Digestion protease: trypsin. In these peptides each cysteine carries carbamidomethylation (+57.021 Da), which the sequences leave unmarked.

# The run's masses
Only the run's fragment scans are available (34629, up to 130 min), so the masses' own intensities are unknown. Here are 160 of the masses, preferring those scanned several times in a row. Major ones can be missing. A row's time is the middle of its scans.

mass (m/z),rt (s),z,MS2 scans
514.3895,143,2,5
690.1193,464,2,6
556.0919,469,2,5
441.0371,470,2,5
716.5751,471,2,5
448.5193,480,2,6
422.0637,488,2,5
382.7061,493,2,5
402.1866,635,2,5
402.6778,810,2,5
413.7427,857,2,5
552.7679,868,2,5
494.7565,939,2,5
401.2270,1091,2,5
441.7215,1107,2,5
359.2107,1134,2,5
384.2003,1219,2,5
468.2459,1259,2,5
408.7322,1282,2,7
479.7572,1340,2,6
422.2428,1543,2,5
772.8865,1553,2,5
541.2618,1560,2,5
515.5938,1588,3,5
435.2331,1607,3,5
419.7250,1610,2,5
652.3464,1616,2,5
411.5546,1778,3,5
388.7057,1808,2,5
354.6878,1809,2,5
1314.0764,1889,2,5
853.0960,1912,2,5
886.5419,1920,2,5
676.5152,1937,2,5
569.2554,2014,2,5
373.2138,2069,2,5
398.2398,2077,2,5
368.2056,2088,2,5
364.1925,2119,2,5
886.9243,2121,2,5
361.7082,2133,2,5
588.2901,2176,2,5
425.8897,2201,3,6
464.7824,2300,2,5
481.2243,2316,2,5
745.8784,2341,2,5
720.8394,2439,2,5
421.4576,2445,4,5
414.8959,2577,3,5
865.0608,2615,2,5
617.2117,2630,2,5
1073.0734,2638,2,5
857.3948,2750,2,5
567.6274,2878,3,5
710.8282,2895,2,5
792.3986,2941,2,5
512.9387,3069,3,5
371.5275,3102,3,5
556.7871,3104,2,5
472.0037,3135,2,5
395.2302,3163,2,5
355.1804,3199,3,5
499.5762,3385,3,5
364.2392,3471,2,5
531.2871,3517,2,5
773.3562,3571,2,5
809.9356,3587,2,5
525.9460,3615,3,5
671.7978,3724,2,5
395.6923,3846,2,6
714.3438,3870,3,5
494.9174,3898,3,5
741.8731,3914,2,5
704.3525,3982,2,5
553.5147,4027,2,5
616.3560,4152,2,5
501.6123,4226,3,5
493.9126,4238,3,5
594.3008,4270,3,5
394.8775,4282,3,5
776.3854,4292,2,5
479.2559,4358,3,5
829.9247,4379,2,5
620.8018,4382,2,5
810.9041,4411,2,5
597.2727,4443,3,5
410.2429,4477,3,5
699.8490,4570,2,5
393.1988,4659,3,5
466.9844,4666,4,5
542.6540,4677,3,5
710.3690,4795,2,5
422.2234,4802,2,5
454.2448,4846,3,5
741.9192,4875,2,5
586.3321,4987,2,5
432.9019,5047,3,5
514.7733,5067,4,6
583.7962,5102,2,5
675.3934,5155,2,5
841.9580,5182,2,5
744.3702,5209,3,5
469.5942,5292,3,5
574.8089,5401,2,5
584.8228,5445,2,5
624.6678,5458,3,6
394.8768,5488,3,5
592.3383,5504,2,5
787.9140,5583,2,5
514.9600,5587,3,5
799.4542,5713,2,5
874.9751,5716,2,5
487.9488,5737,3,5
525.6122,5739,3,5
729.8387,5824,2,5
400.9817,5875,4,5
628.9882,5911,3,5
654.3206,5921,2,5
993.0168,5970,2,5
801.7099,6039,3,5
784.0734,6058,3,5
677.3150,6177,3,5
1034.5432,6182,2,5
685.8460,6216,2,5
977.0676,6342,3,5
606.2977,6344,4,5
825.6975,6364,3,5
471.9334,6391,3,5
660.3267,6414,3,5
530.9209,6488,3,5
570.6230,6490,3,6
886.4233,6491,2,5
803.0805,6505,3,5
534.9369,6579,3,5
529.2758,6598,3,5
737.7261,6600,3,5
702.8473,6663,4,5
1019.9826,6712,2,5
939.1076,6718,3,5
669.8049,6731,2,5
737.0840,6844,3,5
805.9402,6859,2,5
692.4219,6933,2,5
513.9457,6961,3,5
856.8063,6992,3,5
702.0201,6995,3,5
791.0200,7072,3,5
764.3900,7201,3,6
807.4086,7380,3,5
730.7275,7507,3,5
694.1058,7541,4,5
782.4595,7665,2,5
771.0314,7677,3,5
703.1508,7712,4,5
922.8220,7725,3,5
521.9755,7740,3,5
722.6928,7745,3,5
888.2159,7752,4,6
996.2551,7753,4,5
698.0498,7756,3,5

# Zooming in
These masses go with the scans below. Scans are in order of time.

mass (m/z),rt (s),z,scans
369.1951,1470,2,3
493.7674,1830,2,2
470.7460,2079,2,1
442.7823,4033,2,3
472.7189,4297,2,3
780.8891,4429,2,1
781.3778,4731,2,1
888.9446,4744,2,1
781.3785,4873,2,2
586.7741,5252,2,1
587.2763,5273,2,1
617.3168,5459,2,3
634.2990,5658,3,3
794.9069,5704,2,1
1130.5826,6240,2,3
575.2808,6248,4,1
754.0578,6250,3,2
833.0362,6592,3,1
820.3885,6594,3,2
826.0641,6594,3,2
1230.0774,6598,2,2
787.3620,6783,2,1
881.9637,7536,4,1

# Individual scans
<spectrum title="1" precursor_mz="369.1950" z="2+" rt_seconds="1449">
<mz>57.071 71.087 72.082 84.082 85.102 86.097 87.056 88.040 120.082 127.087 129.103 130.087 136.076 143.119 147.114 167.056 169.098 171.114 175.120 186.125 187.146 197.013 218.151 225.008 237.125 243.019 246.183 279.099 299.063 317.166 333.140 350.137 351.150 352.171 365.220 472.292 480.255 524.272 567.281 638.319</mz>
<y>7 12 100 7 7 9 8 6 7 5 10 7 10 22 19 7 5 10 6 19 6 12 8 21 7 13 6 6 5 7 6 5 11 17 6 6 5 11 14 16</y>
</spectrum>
What each peak is: y1 +K (147.114), y2 +A (218.151), y3 +F (365.220), y5 +SD (567.281), y6 +A (638.319), b2 +VA (171.114), y1-H2O (129.103), y1-NH3 (130.087), a2 (143.119), internal-SDF (350.137), imm. V (72.082), imm. K-NH3 (84.082), imm. D (88.040), imm. F (120.082)
ID: VASDFAK
Probability: 95%
Not ruled out: nothing close

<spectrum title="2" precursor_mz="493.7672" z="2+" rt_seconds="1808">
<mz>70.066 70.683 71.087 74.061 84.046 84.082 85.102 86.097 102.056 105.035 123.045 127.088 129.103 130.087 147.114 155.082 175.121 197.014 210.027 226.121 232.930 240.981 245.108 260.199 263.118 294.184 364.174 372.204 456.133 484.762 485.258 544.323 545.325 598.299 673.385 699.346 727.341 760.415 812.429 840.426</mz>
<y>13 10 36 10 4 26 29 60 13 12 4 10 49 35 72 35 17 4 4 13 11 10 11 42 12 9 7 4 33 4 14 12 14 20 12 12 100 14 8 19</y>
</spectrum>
What each peak is: y1 +K (147.114), y2 +I (260.199), b3 +NRT (372.204), b5 +PE (598.299), b6 +E (727.341), b6²⁺ (364.174), b7 +I (840.426), y1-H2O (129.103), y1-NH3 (130.087), a6 (699.346), a7 (812.429), prec-H2O²⁺ (484.762), prec-NH3²⁺ (485.258), imm. P (70.066), imm. T (74.061), imm. E-H2O (84.046), imm. K-NH3 (84.082), imm. L/I (86.097), imm. E (102.056)
ID: NRTPEEIK
Probability: 55%
Not ruled out: anything else 45%

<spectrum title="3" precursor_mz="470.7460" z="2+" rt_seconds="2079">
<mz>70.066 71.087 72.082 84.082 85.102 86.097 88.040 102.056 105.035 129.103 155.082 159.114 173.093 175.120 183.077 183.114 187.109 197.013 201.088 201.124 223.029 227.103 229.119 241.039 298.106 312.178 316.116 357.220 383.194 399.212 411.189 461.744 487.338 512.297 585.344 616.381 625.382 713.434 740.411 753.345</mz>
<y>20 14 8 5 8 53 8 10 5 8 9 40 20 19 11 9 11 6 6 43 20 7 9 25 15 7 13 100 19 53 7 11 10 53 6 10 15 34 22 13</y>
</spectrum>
What each peak is: y1 +R (175.120), y2 +H (312.178), y3 +S (399.212), y4 +I (512.297), y5 +I (625.382), y6 +D (740.411), b2 +EA (201.088), b3 +D (316.116), b2-H2O (183.077), b3-H2O (298.106), b4-H2O (411.189), a1 (102.056), a2 (173.093), prec-H2O²⁺ (461.744), internal-IS-H2O (183.114), internal-IS (201.124), internal-DI (229.119), imm. L/I (86.097), imm. D (88.040)
ID: EADIISHR
Probability: 99%
Not ruled out: nothing close

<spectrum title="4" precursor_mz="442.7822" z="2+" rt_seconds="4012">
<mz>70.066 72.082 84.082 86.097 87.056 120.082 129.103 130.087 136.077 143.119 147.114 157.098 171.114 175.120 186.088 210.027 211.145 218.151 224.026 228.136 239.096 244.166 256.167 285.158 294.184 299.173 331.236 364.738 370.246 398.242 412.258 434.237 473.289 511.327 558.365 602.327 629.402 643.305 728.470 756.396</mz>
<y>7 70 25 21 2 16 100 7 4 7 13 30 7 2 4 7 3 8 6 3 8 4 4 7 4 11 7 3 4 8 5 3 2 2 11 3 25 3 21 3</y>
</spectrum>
What each peak is: y1 +K (147.114), y2 +A (218.151), y3 +I (331.236), y5 +NL (558.365), y6 +A (629.402), y7 +V (728.470), y7²⁺ (364.738), b2 +GV (157.098), b3 +V (256.167), y1-NH3 (130.087), a2 (129.103), internal-VA-CO (143.119), internal-VA (171.114), internal-AN (186.088), internal-NL (228.136), internal-VAN (285.158), internal-ANL (299.173), internal-VANL (398.242), internal-ANLI (412.258), imm. V (72.082), imm. K-NH3 (84.082), imm. L/I (86.097), imm. N (87.056)
ID: GVVANLIAK
Probability: 99%
Not ruled out: nothing close

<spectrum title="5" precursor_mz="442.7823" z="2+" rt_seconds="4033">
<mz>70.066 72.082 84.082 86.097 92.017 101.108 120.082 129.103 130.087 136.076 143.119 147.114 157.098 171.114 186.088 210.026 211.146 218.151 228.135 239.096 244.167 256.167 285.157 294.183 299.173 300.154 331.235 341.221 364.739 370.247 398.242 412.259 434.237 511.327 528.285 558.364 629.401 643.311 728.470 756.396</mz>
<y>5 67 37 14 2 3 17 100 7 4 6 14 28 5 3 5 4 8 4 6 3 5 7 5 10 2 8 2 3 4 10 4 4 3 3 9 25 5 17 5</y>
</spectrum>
Same precursor as scan 4 and at about the same time. The peaks in common include scan 4's b3, y1, y2, y3, y5, y6, y7 and y7²⁺.
What each peak is: y1 +K (147.114), y2 +A (218.151), y3 +I (331.235), y5 +NL (558.364), y6 +A (629.401), y7 +V (728.470), y7²⁺ (364.739), b2 +GV (157.098), b3 +V (256.167), y1-NH3 (130.087), a2 (129.103), internal-VA-CO (143.119), internal-VA (171.114), internal-AN (186.088), internal-NL (228.135), internal-VAN (285.157), internal-ANL (299.173), internal-NLI (341.221), internal-VANL (398.242), internal-ANLI (412.259), imm. V (72.082), imm. K-NH3 (84.082), imm. L/I (86.097), imm. K (101.108)
ID: GVVANLIAK
Probability: 99%
Not ruled out: nothing close

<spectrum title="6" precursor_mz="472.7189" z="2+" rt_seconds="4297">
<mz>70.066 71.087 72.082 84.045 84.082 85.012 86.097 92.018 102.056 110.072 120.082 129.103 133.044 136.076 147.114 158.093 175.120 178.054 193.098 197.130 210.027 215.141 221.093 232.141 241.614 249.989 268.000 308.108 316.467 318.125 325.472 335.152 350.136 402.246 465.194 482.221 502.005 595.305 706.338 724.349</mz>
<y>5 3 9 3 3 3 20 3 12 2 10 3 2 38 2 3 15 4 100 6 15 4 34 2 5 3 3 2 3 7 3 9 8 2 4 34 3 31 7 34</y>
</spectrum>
What each peak is: y1 +R (175.120), y2 +C (335.152), y3 +F (482.221), y4 +I (595.305), y5 +E (724.349), b2 +GY (221.093), b3 +E (350.136), y1-NH3 (158.093), y2-NH3 (318.125), y3-NH3 (465.194), y5-H2O (706.338), a2 (193.098), internal-FC (308.108), imm. E-H2O (84.045), imm. L/I (86.097), imm. E (102.056), imm. F (120.082), imm. C(cam) (133.044), imm. Y (136.076)
ID: GYEIFCR
Probability: 99%
Not ruled out: nothing close

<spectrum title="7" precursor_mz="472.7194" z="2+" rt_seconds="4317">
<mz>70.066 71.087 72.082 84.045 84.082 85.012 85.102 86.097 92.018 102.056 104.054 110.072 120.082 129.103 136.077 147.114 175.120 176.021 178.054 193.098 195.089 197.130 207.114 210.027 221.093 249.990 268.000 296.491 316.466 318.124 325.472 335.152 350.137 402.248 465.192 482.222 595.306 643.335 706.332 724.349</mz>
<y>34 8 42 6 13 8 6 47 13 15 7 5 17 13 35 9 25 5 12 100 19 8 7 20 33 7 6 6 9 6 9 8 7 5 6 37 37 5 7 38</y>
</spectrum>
The same precursor as scan 6 and at about the same time. Shared peaks include that scan's b2, b3, y1, y2, y3, y4 and y5.
What each peak is: y1 +R (175.120), y2 +C (335.152), y3 +F (482.222), y4 +I (595.306), y5 +E (724.349), b2 +GY (221.093), b3 +E (350.137), y2-NH3 (318.124), y3-NH3 (465.192), y5-H2O (706.332), a2 (193.098), imm. E-H2O (84.045), imm. L/I (86.097), imm. E (102.056), imm. F (120.082), imm. Y (136.077)
ID: GYEIFCR
Probability: 99%
Not ruled out: nothing close

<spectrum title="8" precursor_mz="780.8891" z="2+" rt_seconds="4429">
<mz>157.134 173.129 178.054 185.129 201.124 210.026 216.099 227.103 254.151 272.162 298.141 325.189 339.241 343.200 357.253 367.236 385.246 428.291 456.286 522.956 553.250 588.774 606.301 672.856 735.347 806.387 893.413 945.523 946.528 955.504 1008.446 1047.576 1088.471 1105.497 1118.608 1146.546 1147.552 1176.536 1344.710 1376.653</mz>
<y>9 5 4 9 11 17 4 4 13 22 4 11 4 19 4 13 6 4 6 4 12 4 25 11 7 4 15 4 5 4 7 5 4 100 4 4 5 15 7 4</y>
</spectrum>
What each peak is: y5 (606.301), y6 +E (735.347), y7 +A (806.387), y8 +S (893.413), y9 +D (1008.446), y10 +P (1105.497), y10²⁺ (553.250), y11 +A (1176.536), y11²⁺ (588.774), y13 +SL (1376.653), b2 +AI (185.129), b3 +S (272.162), b4 +L (385.246), b5 +A (456.286), y10-NH3 (1088.471), b3-H2O (254.151), b4-H2O (367.236), a2 (157.134), a4 (357.253), a5 (428.291), internal-IS-CO (173.129), internal-IS (201.124), internal-EP (227.103), internal-AEP (298.141)
ID: AISLAPDSAEPYNGR
Probability: 99%
Not ruled out: nothing close

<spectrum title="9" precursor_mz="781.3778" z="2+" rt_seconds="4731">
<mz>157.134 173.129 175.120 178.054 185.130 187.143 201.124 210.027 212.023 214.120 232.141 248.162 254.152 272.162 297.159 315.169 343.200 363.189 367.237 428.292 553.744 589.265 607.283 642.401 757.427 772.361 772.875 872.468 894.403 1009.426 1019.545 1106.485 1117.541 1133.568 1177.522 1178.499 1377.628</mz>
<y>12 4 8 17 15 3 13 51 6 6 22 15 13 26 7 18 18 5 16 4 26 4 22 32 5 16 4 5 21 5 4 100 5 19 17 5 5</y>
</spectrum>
Relative to scan 8, the neutral mass is about 0.98 Da heavier. Recurring here: scan 8's b2 and b3. Shifted by that mass, divided by the ion's charge: scan 8's y5 to 607.283, y8 to 894.403, y9 to 1009.426, y10 to 1106.485, y10²⁺ to 553.744.
What each peak is: y1 +R (175.120), y2 +G (232.141), y5 +PYN[Deamidated] (607.283), y8 +SAE (894.403), y9 +D (1009.426), y10 +P (1106.485), y10²⁺ (553.744), y11 +A (1177.522), y11²⁺ (589.265), y13 +SL (1377.628), b2 +AI (185.130), b3 +S (272.162), b3-H2O (254.152), b4-H2O (367.237), a2 (157.134), prec-NH3²⁺ (772.875), internal-IS-CO (173.129), internal-IS (201.124)
ID: AISLAPDSAEPYN[Deamidated]GR
Probability: 95%
Not ruled out: nothing close

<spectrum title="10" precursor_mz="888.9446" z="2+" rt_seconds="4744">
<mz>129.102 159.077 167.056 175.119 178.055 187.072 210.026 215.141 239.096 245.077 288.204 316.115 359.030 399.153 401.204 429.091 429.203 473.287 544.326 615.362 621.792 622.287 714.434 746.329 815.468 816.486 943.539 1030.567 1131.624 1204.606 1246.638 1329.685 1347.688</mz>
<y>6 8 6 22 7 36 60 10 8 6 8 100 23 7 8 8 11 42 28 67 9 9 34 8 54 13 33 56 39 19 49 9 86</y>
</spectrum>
What each peak is: none made
ID: unknown
A peptide near this m/z would explain some peaks: ADEITDTSQTVAAGQLR [z=2] - y1 (175.119), b2 (187.072), y2 (288.204), b3 (316.115), y6 (615.362), y8 (815.468), y10 (1030.567), y12 (1246.638), y13 (1347.688)

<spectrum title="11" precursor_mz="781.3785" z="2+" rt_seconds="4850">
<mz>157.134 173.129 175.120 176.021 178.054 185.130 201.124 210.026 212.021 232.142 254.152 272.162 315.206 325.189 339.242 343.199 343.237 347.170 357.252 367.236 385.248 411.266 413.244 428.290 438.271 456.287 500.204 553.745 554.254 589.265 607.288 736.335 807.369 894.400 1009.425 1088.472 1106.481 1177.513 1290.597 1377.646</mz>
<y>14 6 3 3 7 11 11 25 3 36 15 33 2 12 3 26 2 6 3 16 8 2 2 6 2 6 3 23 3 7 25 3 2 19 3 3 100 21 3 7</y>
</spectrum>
Same precursor as scan 9, but 2 min later. Recurring here: scan 9's y5, y8, y9, y10, y10²⁺, y11, y11²⁺ and y13.
What each peak is: y1 +R (175.120), y2 +G (232.142), y3 +N[Deamidated] (347.170), y5 +PY (607.288), y6 +E (736.335), y7 +A (807.369), y8 +S (894.400), y9 +D (1009.425), y10 +P (1106.481), y10²⁺ (553.745), y11 +A (1177.513), y11²⁺ (589.265), y12 +L (1290.597), y13 +S (1377.646), b2 +AI (185.130), b3 +S (272.162), b4 +L (385.248), b5 +A (456.287), y10-H2O (1088.472), b3-H2O (254.152), b4-H2O (367.236), b5-H2O (438.271), a2 (157.134), a4 (357.252), a5 (428.290), internal-IS-CO (173.129), internal-IS (201.124), internal-PDSAE (500.204)
ID: AISLAPDSAEPYN[Deamidated]GR
Probability: 99%
Not ruled out: nothing close

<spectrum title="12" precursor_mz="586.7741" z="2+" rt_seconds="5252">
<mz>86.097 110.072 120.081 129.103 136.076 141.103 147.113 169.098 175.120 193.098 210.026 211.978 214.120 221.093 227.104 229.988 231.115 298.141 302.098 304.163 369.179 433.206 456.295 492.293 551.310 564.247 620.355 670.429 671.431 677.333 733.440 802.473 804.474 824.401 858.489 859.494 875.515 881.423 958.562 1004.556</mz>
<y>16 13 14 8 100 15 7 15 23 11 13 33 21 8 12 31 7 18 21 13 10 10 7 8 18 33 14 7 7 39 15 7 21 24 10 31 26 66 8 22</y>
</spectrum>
What each peak is: y1 +R (175.120), y2 +E (304.163), y3 +E (433.206), y4 +M (564.247), y5 +L (677.333), y6 +F (824.401), y7 +G (881.423), internal-GY-CO (193.098), internal-GY (221.093), imm. L/I (86.097), imm. F (120.081), imm. Y (136.076)
ID: AGYGFLMEER
Probability: 99%
Not ruled out: nothing close

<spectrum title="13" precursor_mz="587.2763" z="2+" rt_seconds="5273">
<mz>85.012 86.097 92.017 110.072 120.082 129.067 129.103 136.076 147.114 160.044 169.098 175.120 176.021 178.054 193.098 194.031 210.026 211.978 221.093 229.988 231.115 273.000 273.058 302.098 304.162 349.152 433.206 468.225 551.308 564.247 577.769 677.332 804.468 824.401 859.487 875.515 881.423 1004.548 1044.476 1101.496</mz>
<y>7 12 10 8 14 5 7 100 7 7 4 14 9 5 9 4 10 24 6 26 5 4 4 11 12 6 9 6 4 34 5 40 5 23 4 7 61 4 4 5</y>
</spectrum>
What each peak is: y1 +R (175.120), y2 +E (304.162), y3 +E (433.206), y4 +M (564.247), y5 +L (677.332), y6 +F (824.401), y7 +G (881.423), b2 +AG (129.067), b4 +YG (349.152), prec-H2O²⁺ (577.769), internal-GY-CO (193.098), internal-GY (221.093), imm. L/I (86.097), imm. F (120.082), imm. Y (136.076)
ID: AGYGFLMEER at M+1
Probability: 99%
Not ruled out: nothing close

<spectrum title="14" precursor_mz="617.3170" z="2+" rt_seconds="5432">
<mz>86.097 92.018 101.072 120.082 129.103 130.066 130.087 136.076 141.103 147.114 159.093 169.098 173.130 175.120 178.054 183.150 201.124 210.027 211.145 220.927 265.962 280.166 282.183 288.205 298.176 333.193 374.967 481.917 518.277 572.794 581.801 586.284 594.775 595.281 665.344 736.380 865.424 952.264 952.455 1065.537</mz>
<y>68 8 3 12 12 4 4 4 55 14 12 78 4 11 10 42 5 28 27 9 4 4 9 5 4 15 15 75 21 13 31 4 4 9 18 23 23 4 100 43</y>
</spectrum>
What each peak is: y1 +K (147.114), y2 +W (333.193), y4 +GQ (518.277), y5 +F (665.344), y6 +A (736.380), y7 +E (865.424), y8 +S (952.455), y9 +L (1065.537), y10²⁺ +P (581.801), b2 +AP (169.098), b3 +L (282.183), y1-H2O (129.103), y1-NH3 (130.087), y10-H2O²⁺ (572.794), a2 (141.103), internal-LS-CO (173.130), internal-PL-CO (183.150), internal-LS (201.124), internal-PL (211.145), internal-PLS-H2O (280.166), internal-PLS (298.176), imm. L/I (86.097), imm. Q (101.072), imm. F (120.082), imm. W (159.093)
ID: APLSEAFGQWK
Probability: 99%
Not ruled out: nothing close

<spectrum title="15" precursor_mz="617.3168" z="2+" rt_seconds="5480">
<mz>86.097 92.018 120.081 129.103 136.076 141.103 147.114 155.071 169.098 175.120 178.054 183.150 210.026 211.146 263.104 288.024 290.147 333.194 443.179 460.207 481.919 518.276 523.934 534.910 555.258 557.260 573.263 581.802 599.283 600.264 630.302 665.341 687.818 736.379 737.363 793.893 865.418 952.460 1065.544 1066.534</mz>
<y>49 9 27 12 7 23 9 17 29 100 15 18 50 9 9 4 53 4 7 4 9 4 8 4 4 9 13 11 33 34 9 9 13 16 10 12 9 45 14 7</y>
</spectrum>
The same precursor as scan 14. Shared peaks include scan 14's y2, y4, y5, y6, y7, y8, y9 and y10²⁺.
What each peak is: y1 +K (147.114), y2 +W (333.194), y4 +GQ (518.276), y5 +F (665.341), y6 +A (736.379), y7 +E (865.418), y8 +S (952.460), y9 +L (1065.544), y10²⁺ +P (581.802), b2 +AP (169.098), y1-H2O (129.103), a2 (141.103), imm. L/I (86.097), imm. F (120.081)
ID: APLSEAFGQWK
Probability: 99%
Not ruled out: nothing close

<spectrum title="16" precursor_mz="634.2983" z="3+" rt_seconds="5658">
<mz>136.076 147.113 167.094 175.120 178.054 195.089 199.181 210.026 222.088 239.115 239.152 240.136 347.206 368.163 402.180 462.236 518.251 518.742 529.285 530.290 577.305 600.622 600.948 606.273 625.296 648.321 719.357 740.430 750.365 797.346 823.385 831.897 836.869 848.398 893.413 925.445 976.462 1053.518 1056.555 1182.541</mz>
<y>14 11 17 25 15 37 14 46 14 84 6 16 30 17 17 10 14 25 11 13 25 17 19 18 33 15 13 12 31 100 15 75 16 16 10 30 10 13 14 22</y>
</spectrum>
What each peak is: y1 +R (175.120), y3 +TA (347.206), y4 +D (462.236), y5 +Y (625.296), y7 +GD (797.346), y8 +K (925.445), y9 +Q (1053.518), y10 +E (1182.541), y11²⁺ +L (648.321), y13²⁺ +GF (750.365), y14²⁺ +Y (831.897), y15³⁺ +H (600.622), b2 +TH (239.115), b3 +Y (402.180), b5 +GF (606.273), b6 +L (719.357), b7 +E (848.398), b8 +Q (976.462), y9-H2O²⁺ (518.251), y9-NH3²⁺ (518.742), y14-NH3²⁺ (823.385), internal-YGF (368.163), imm. Y (136.076)
ID: THYGFLEQKGDYDTAR
Probability: 99%
Not ruled out: nothing close

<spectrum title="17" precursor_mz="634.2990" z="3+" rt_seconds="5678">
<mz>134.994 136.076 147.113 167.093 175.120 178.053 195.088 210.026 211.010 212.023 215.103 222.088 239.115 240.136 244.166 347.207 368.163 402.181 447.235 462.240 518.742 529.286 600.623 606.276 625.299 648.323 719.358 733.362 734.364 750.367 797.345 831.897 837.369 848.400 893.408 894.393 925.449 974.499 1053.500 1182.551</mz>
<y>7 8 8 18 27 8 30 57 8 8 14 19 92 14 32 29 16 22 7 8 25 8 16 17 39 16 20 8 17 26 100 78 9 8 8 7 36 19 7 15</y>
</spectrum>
Same precursor as scan 16 and at about the same time. Recurring here: scan 16's y7, y8, y9, y10, y11²⁺, y13²⁺, y14²⁺ and y15³⁺.
What each peak is: y1 +R (175.120), y3 +TA (347.207), y4 +D (462.240), y5 +Y (625.299), y7 +GD (797.345), y8 +K (925.449), y9 +Q (1053.500), y10 +E (1182.551), y11²⁺ +L (648.323), y13²⁺ +GF (750.367), y14²⁺ +Y (831.897), y15³⁺ +H (600.623), b2 +TH (239.115), b3 +Y (402.181), b5 +GF (606.276), b6 +L (719.358), b7 +E (848.400), y9-NH3²⁺ (518.742), internal-YGF (368.163), imm. Y (136.076)
ID: THYGFLEQKGDYDTAR
Probability: 99%
Not ruled out: nothing close

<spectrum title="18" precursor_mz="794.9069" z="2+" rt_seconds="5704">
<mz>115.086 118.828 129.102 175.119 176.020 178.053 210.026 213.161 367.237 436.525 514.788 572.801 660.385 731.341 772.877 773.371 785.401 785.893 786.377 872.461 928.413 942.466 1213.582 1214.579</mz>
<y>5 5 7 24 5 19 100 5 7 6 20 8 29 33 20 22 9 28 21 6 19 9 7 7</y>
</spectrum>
What each peak is: none made
ID: no confident match

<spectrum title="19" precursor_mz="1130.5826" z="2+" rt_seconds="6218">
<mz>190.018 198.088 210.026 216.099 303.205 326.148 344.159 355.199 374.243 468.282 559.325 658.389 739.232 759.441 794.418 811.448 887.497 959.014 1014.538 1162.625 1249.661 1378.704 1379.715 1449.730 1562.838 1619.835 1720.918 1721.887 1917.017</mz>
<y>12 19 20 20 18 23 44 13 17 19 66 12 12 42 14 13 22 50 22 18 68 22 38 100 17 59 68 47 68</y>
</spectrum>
What each peak is: y3 +GVK (303.205), y4 +A (374.243), y6 +GQ (559.325), y7 +V (658.389), y8 +T (759.441), y9 +Q (887.497), y11 +FQ (1162.625), y12 +S (1249.661), y13 +E (1378.704), y14 +A (1449.730), y15 +I (1562.838), y16 +G (1619.835), y19 +PVT (1917.017), y19²⁺ (959.014), b2 +NT (216.099), b3 +Q (344.159), y20-NH3²⁺ (1014.538), b2-H2O (198.088), b3-H2O (326.148), b8-NH3 (794.418), internal-PVTG (355.199), internal-PVTGI (468.282)
ID: NTQPVTGIAESFQQTVGQAGVK
Probability: 99%
Not ruled out: nothing close

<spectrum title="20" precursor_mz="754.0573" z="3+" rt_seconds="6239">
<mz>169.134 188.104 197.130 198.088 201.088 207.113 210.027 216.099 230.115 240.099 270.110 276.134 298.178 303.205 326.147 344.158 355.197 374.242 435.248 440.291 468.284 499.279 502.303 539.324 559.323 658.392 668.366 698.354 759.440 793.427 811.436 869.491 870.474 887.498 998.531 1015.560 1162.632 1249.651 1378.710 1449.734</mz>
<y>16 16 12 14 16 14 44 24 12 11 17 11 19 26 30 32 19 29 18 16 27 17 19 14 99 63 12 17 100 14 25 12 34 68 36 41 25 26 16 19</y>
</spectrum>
The same neutral mass as scan 19, at another charge and at about the same time. Shared peaks include that scan's y6, y7, y8, y9, y11, y12, y13 and y14.
What each peak is: y3 +GVK (303.205), y4 +A (374.242), y5 +Q (502.303), y6 +G (559.323), y7 +V (658.392), y8 +T (759.440), y9 +Q (887.498), y10 +Q (1015.560), y11 +F (1162.632), y12 +S (1249.651), y13 +E (1378.710), y14 +A (1449.734), b2 +NT (216.099), b3 +Q (344.158), b7 (698.354), b8 +I (811.436), y9-H2O (869.491), y9-NH3 (870.474), y9-H2O²⁺ (435.248), y10-NH3 (998.531), y10-H2O²⁺ (499.279), b2-H2O (198.088), b3-H2O (326.147), b8-H2O (793.427), a2 (188.104), internal-PV-CO (169.134), internal-PV (197.130), internal-AE (201.088), internal-TQ (230.115), internal-FQ (276.134), internal-PVT (298.178), internal-PVTG (355.197), internal-PVTGI (468.284), internal-PVTGIA (539.324)
ID: NTQPVTGIAESFQQTVGQAGVK
Probability: 99%
Not ruled out: nothing close

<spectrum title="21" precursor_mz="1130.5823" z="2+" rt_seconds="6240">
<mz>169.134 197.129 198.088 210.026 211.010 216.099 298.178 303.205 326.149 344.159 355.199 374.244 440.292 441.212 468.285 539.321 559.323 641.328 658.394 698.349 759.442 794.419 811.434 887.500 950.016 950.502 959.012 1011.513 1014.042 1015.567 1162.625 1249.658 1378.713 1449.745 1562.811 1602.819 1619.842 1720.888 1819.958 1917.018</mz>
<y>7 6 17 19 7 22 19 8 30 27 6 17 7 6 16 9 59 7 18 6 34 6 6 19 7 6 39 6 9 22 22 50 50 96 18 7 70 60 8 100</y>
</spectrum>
Same neutral mass as scan 20, at another charge and at about the same time. Shared peaks include scan 20's y7, y8, y9, y10, y11, y12, y13 and y14.
What each peak is: y3 +GVK (303.205), y4 +A (374.244), y6 +GQ (559.323), y7 +V (658.394), y8 +T (759.442), y9 +Q (887.500), y10 +Q (1015.567), y11 +F (1162.625), y12 +S (1249.658), y13 +E (1378.713), y14 +A (1449.745), y15 +I (1562.811), y16 +G (1619.842), y17 +T (1720.888), y18 +V (1819.958), y19 +P (1917.018), y19²⁺ (959.012), b2 +NT (216.099), b3 +Q (344.159), b4 +P (441.212), b6 +VT (641.328), b7 +G (698.349), b8 +I (811.434), b10 +AE (1011.513), y16-NH3 (1602.819), y19-H2O²⁺ (950.016), y19-NH3²⁺ (950.502), y20-H2O²⁺ (1014.042), b2-H2O (198.088), b3-H2O (326.149), b8-NH3 (794.419), internal-PV-CO (169.134), internal-PV (197.129), internal-PVT (298.178), internal-PVTG (355.199), internal-PVTGI (468.285), internal-PVTGIA (539.321)
ID: NTQPVTGIAESFQQTVGQAGVK
Probability: 99%
Not ruled out: nothing close

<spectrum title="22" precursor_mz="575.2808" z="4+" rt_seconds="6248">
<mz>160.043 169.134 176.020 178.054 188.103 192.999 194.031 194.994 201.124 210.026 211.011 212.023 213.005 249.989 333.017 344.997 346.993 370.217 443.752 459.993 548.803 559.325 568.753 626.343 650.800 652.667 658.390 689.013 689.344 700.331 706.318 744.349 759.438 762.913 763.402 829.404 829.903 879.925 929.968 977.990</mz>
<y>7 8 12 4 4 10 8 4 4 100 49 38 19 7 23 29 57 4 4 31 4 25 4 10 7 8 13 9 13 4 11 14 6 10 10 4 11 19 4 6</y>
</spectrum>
What each peak is: y6 (559.325), y7 +V (658.390), y8 +T (759.438), y14²⁺ (744.349), y16²⁺ +GI (829.404), y17²⁺ +T (879.925), y19²⁺ +PV (977.990), a2 (188.103)
ID: NTQPVTGIAESFQQTVGQAGVK and a calcium ion in place of two protons (+37.947 Da), position not fixed by the fragments
Probability: 40%
Not ruled out: anything else 60%

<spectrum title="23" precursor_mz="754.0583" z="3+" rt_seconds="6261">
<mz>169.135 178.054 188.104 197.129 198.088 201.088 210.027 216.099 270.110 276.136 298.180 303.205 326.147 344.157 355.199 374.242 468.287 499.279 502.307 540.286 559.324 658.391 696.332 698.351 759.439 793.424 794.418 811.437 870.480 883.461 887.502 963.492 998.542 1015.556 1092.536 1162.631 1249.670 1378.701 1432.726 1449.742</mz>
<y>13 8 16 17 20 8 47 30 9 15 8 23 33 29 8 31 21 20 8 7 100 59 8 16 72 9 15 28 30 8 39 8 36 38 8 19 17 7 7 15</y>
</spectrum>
The same neutral mass as scan 19, at another charge. Shared peaks include scan 19's y6, y7, y8, y9, y11, y12, y13 and y14.
What each peak is: y3 +GVK (303.205), y4 +A (374.242), y5 +Q (502.307), y6 +G (559.324), y7 +V (658.391), y8 +T (759.439), y9 +Q (887.502), y10 +Q (1015.556), y11 +F (1162.631), y12 +S (1249.670), y13 +E (1378.701), y14 +A (1449.742), b2 +NT (216.099), b3 +Q (344.157), b5 +PV (540.286), b7 +TG (698.351), b8 +I (811.437), y9-NH3 (870.480), y10-NH3 (998.542), y10-H2O²⁺ (499.279), y14-NH3 (1432.726), b2-H2O (198.088), b3-H2O (326.147), b8-H2O (793.424), b8-NH3 (794.418), a2 (188.104), internal-PV-CO (169.135), internal-PV (197.129), internal-AE (201.088), internal-FQ (276.136), internal-PVT (298.180), internal-PVTG (355.199), internal-PVTGI (468.287)
ID: NTQPVTGIAESFQQTVGQAGVK
Probability: 99%
Not ruled out: nothing close

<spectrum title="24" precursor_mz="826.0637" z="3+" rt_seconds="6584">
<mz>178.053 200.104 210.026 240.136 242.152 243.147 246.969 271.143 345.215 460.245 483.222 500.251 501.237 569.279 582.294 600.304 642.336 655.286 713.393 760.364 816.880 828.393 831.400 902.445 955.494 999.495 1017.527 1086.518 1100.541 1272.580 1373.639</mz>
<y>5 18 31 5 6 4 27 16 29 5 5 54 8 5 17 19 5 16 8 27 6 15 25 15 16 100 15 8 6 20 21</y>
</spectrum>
What each peak is: y3 +PTK (345.215), y4 +D (460.245), y6 +WN (760.364), y7 +A (831.400), y8 +A (902.445), y9 +P (999.495), y9²⁺ (500.251), y10 +T (1100.541), y12 +GD (1272.580), y13 +T (1373.639), b3 +AAG (200.104), b4 +A (271.143), b6 +TE (501.237), b7 +V (600.304), b8 +I (713.393), b10 +QN (955.494), b6-H2O (483.222), b7-H2O (582.294), a4 (243.147), internal-PAA (240.136), internal-IQ (242.152), internal-PAAWND (655.286)
ID: AAGATEVIQNM[Oxidation]TGDTPAAWNDPTK at M+1
Probability: 90%
Not ruled out: nothing close

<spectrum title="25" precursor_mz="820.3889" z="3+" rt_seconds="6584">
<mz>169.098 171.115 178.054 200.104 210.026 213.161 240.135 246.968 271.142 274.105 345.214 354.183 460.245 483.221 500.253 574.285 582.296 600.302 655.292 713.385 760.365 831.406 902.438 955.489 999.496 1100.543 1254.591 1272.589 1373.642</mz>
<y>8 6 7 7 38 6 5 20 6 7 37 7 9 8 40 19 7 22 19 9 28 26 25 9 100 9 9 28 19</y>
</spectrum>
What each peak is: y3 +PTK (345.214), y4 +D (460.245), y5 +N (574.285), y6 +W (760.365), y7 +A (831.406), y8 +A (902.438), y9 +P (999.496), y9²⁺ (500.253), y10 +T (1100.543), y12 +GD (1272.589), y13 +T (1373.642), b3 +AAG (200.104), b4 +A (271.142), b7 +TEV (600.302), b8 +I (713.385), b10 +QN (955.489), y12-H2O (1254.591), b5-H2O (354.183), b6-H2O (483.221), b7-H2O (582.296), internal-PA (169.098), internal-VI (213.161), internal-PAA (240.135), internal-TGD (274.105)
ID: AAGATEVIQNMTGDTPAAWNDPTK
Probability: 99%
Not ruled out: nothing close

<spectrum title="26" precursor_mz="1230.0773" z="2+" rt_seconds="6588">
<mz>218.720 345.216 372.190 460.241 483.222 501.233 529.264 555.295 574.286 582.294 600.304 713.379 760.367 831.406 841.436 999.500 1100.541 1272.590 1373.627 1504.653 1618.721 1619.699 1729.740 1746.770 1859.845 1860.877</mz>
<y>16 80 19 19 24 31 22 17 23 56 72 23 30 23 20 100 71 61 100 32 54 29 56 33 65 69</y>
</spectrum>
Same neutral mass as scan 25, at another charge and at about the same time. Shared peaks include that scan's y4, y5, y6, y7, y9, y10, y12 and y13.
What each peak is: y3 +PTK (345.216), y4 +D (460.241), y5 +N (574.286), y6 +W (760.367), y7 +A (831.406), y9 +PA (999.500), y10 +T (1100.541), y12 +GD (1272.590), y13 +T (1373.627), y14 +M (1504.653), y15 +N (1618.721), y16 +Q (1746.770), y17 +I (1859.845), b5 (372.190), b6 +E (501.233), b7 +V (600.304), b8 +I (713.379), b9 +Q (841.436), y16-NH3 (1729.740), b6-H2O (483.222), b7-H2O (582.294)
ID: AAGATEVIQNMTGDTPAAWNDPTK
Probability: 99%
Not ruled out: nothing close

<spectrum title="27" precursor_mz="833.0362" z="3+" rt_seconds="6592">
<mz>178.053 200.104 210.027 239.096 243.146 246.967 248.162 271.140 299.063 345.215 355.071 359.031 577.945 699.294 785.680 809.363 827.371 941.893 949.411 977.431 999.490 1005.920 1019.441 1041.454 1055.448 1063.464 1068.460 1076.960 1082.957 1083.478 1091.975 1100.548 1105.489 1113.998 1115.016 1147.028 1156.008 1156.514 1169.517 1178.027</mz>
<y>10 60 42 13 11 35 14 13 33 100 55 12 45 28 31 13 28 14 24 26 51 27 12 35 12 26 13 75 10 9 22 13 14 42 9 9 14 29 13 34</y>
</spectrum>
What each peak is: y2 +TK (248.162), y3 +P (345.215), y9 (999.490), y10 +T (1100.548), y17²⁺ (949.411), y19²⁺ +EV (1063.464), y20²⁺ +T (1113.998), y22²⁺ +GA (1178.027), y22³⁺ (785.680), y23³⁺ +A (809.363), b3 +AAG (200.104), b4 +A (271.140), y20-NH3²⁺ (1105.489), y22-NH3²⁺ (1169.517), a4 (243.146), prec-NH3³⁺ (827.371)
ID: AAGATEVIQNMTGDTPAAWNDPTK with a calcium ion in place of two protons (+37.947 Da) (unlocalised)
Probability: 40%
Not ruled out: anything else 60%

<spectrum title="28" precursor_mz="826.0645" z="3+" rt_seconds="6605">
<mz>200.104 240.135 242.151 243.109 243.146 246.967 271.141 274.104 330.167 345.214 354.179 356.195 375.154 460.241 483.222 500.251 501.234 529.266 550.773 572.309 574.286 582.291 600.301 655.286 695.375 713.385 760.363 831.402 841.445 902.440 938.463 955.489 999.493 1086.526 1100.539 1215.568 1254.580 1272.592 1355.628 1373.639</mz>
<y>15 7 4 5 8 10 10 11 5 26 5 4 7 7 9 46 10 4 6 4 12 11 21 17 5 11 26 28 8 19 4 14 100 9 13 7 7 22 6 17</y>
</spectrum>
What each peak is: y3 +PTK (345.214), y4 +D (460.241), y5 +N (574.286), y6 +W (760.363), y7 +A (831.402), y8 +A (902.440), y9 +P (999.493), y9²⁺ (500.251), y10 +T (1100.539), y10²⁺ (550.773), y11 +D (1215.568), y12 +G (1272.592), y13 +T (1373.639), b3 +AAG (200.104), b4 +A (271.141), b6 +TE (501.234), b7 +V (600.301), b8 +I (713.385), b9 +Q (841.445), b10 +N (955.489), y12-H2O (1254.580), y13-H2O (1355.628), b5-H2O (354.179), b6-H2O (483.222), b7-H2O (582.291), b8-H2O (695.375), b10-NH3 (938.463), a4 (243.146), a7 (572.309), internal-PAA (240.135), internal-IQ (242.151), internal-QN (243.109), internal-TGD (274.104), internal-TEV (330.167), internal-IQN (356.195), internal-TGDT (375.154), internal-PAAWND (655.286)
ID: AAGATEVIQNM[Oxidation]TGDTPAAWNDPTK at M+1
Probability: 90%
Not ruled out: nothing close

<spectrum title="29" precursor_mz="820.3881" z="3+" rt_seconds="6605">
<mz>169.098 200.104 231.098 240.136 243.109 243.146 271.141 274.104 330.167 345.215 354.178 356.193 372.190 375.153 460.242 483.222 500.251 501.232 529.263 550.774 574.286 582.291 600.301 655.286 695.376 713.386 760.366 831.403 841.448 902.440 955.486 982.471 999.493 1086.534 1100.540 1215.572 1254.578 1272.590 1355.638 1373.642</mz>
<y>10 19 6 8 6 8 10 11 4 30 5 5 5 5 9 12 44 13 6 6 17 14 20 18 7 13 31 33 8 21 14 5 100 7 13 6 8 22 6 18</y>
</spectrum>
The same precursor as scan 25 and at about the same time. The peaks in common include scan 25's y6, y7, y8, y9, y9²⁺, y10, y12 and y13.
What each peak is: y3 +PTK (345.215), y4 +D (460.242), y5 +N (574.286), y6 +W (760.366), y7 +A (831.403), y8 +A (902.440), y9 +P (999.493), y9²⁺ (500.251), y10 +T (1100.540), y10²⁺ (550.774), y11 +D (1215.572), y12 +G (1272.590), y13 +T (1373.642), b3 +AAG (200.104), b4 +A (271.141), b5 +T (372.190), b6 +E (501.232), b7 +V (600.301), b8 +I (713.386), b9 +Q (841.448), b10 +N (955.486), b11 +M (1086.534), y9-NH3 (982.471), y12-H2O (1254.578), y13-H2O (1355.638), b5-H2O (354.178), b6-H2O (483.222), b7-H2O (582.291), b8-H2O (695.376), a4 (243.146), internal-PA (169.098), internal-TE (231.098), internal-PAA (240.136), internal-QN (243.109), internal-TGD (274.104), internal-TEV (330.167), internal-IQN (356.193), internal-TGDT (375.153), internal-PAAWND (655.286)
ID: AAGATEVIQNMTGDTPAAWNDPTK
Probability: 99%
Not ruled out: nothing close

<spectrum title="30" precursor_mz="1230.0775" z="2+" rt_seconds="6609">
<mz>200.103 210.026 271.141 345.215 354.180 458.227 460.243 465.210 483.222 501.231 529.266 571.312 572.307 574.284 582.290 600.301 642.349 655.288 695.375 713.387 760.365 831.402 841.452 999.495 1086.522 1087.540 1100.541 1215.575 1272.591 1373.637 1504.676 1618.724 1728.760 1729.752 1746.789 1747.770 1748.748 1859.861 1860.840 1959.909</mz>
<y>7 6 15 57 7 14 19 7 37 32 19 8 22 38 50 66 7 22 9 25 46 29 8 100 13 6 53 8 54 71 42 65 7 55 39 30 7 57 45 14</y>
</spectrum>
Same precursor as scan 26 and at about the same time. The peaks in common include scan 26's y9, y10, y12, y13, y14, y15, y16 and y17.
What each peak is: y3 +PTK (345.215), y4 +D (460.243), y5 +N (574.284), y6 +W (760.365), y7 +A (831.402), y9 +PA (999.495), y10 +T (1100.541), y11 +D (1215.575), y12 +G (1272.591), y13 +T (1373.637), y14 +M (1504.676), y15 +N (1618.724), y16 +Q (1746.789), y17 +I (1859.861), b3 +AAG (200.103), b4 +A (271.141), b6 +TE (501.231), b7 +V (600.301), b8 +I (713.387), b9 +Q (841.452), b11 +NM (1086.522), y16-H2O (1728.760), y16-NH3 (1729.752), b5-H2O (354.180), b6-H2O (483.222), b7-H2O (582.290), b8-H2O (695.375), a7 (572.307), internal-PAAWND (655.288)
ID: AAGATEVIQNMTGDTPAAWNDPTK
Probability: 99%
Not ruled out: nothing close

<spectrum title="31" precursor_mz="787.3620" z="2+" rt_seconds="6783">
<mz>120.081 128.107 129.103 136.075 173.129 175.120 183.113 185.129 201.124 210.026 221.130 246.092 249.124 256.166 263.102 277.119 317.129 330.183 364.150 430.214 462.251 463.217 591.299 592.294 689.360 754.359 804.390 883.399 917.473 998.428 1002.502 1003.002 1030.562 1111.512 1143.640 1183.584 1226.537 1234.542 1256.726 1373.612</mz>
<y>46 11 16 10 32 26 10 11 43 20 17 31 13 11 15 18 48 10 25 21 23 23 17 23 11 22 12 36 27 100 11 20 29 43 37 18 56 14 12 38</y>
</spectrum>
What each peak is: y1 +R (175.120), y4 +GMV (462.251), y5 +E (591.299), y6 +Y (754.359), y7 +E (883.399), y8 +D (998.428), y9 +I (1111.512), y10 +D (1226.537), y11 +F (1373.612), b2 +VT (201.124), b4 +FD (463.217), b2-H2O (183.113), b3-H2O (330.183), a2 (173.129), internal-TF-CO (221.130), internal-TF (249.124), internal-FD (263.102), internal-TFD (364.150), imm. F (120.081), imm. Y (136.075)
ID: VTFDIDEYEGMVR
Probability: 99%
Not ruled out: nothing close

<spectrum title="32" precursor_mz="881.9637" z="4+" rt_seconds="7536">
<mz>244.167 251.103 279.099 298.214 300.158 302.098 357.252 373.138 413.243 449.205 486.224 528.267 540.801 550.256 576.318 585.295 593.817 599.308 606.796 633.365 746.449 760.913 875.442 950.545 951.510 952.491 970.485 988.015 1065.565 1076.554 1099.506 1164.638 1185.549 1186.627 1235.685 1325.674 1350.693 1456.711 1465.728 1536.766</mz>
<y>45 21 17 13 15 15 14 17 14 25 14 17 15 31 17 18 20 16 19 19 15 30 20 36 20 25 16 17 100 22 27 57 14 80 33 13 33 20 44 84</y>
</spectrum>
What each peak is: none made
ID: no confident match

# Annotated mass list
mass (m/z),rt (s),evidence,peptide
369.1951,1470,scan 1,VASDFAK
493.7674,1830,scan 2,NRTPEEIK (uncertain)
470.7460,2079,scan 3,EADIISHR
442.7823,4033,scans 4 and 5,GVVANLIAK
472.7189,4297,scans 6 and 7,GYEIFCR
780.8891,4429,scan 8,AISLAPDSAEPYNGR
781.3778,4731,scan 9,AISLAPDSAEPYN[Deamidated]GR
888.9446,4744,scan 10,unknown
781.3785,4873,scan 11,AISLAPDSAEPYN[Deamidated]GR
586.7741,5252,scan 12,AGYGFLMEER
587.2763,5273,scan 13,AGYGFLMEER at M+1
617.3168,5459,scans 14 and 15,APLSEAFGQWK
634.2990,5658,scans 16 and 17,THYGFLEQKGDYDTAR
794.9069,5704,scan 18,unknown
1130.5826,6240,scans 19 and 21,NTQPVTGIAESFQQTVGQAGVK
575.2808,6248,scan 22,"NTQPVTGIAESFQQTVGQAGVK, carrying a calcium ion in place of two protons (+37.947 Da) at an undetermined site (only a guess)"
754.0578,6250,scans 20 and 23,NTQPVTGIAESFQQTVGQAGVK
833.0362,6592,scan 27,AAGATEVIQNMTGDTPAAWNDPTK with a calcium ion in place of two protons (+37.947 Da); the site is not settled (only a guess)
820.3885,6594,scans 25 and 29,AAGATEVIQNMTGDTPAAWNDPTK
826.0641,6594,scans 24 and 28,AAGATEVIQNM[Oxidation]TGDTPAAWNDPTK at M+1
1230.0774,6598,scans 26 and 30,AAGATEVIQNMTGDTPAAWNDPTK
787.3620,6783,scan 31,VTFDIDEYEGMVR
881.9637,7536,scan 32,unknown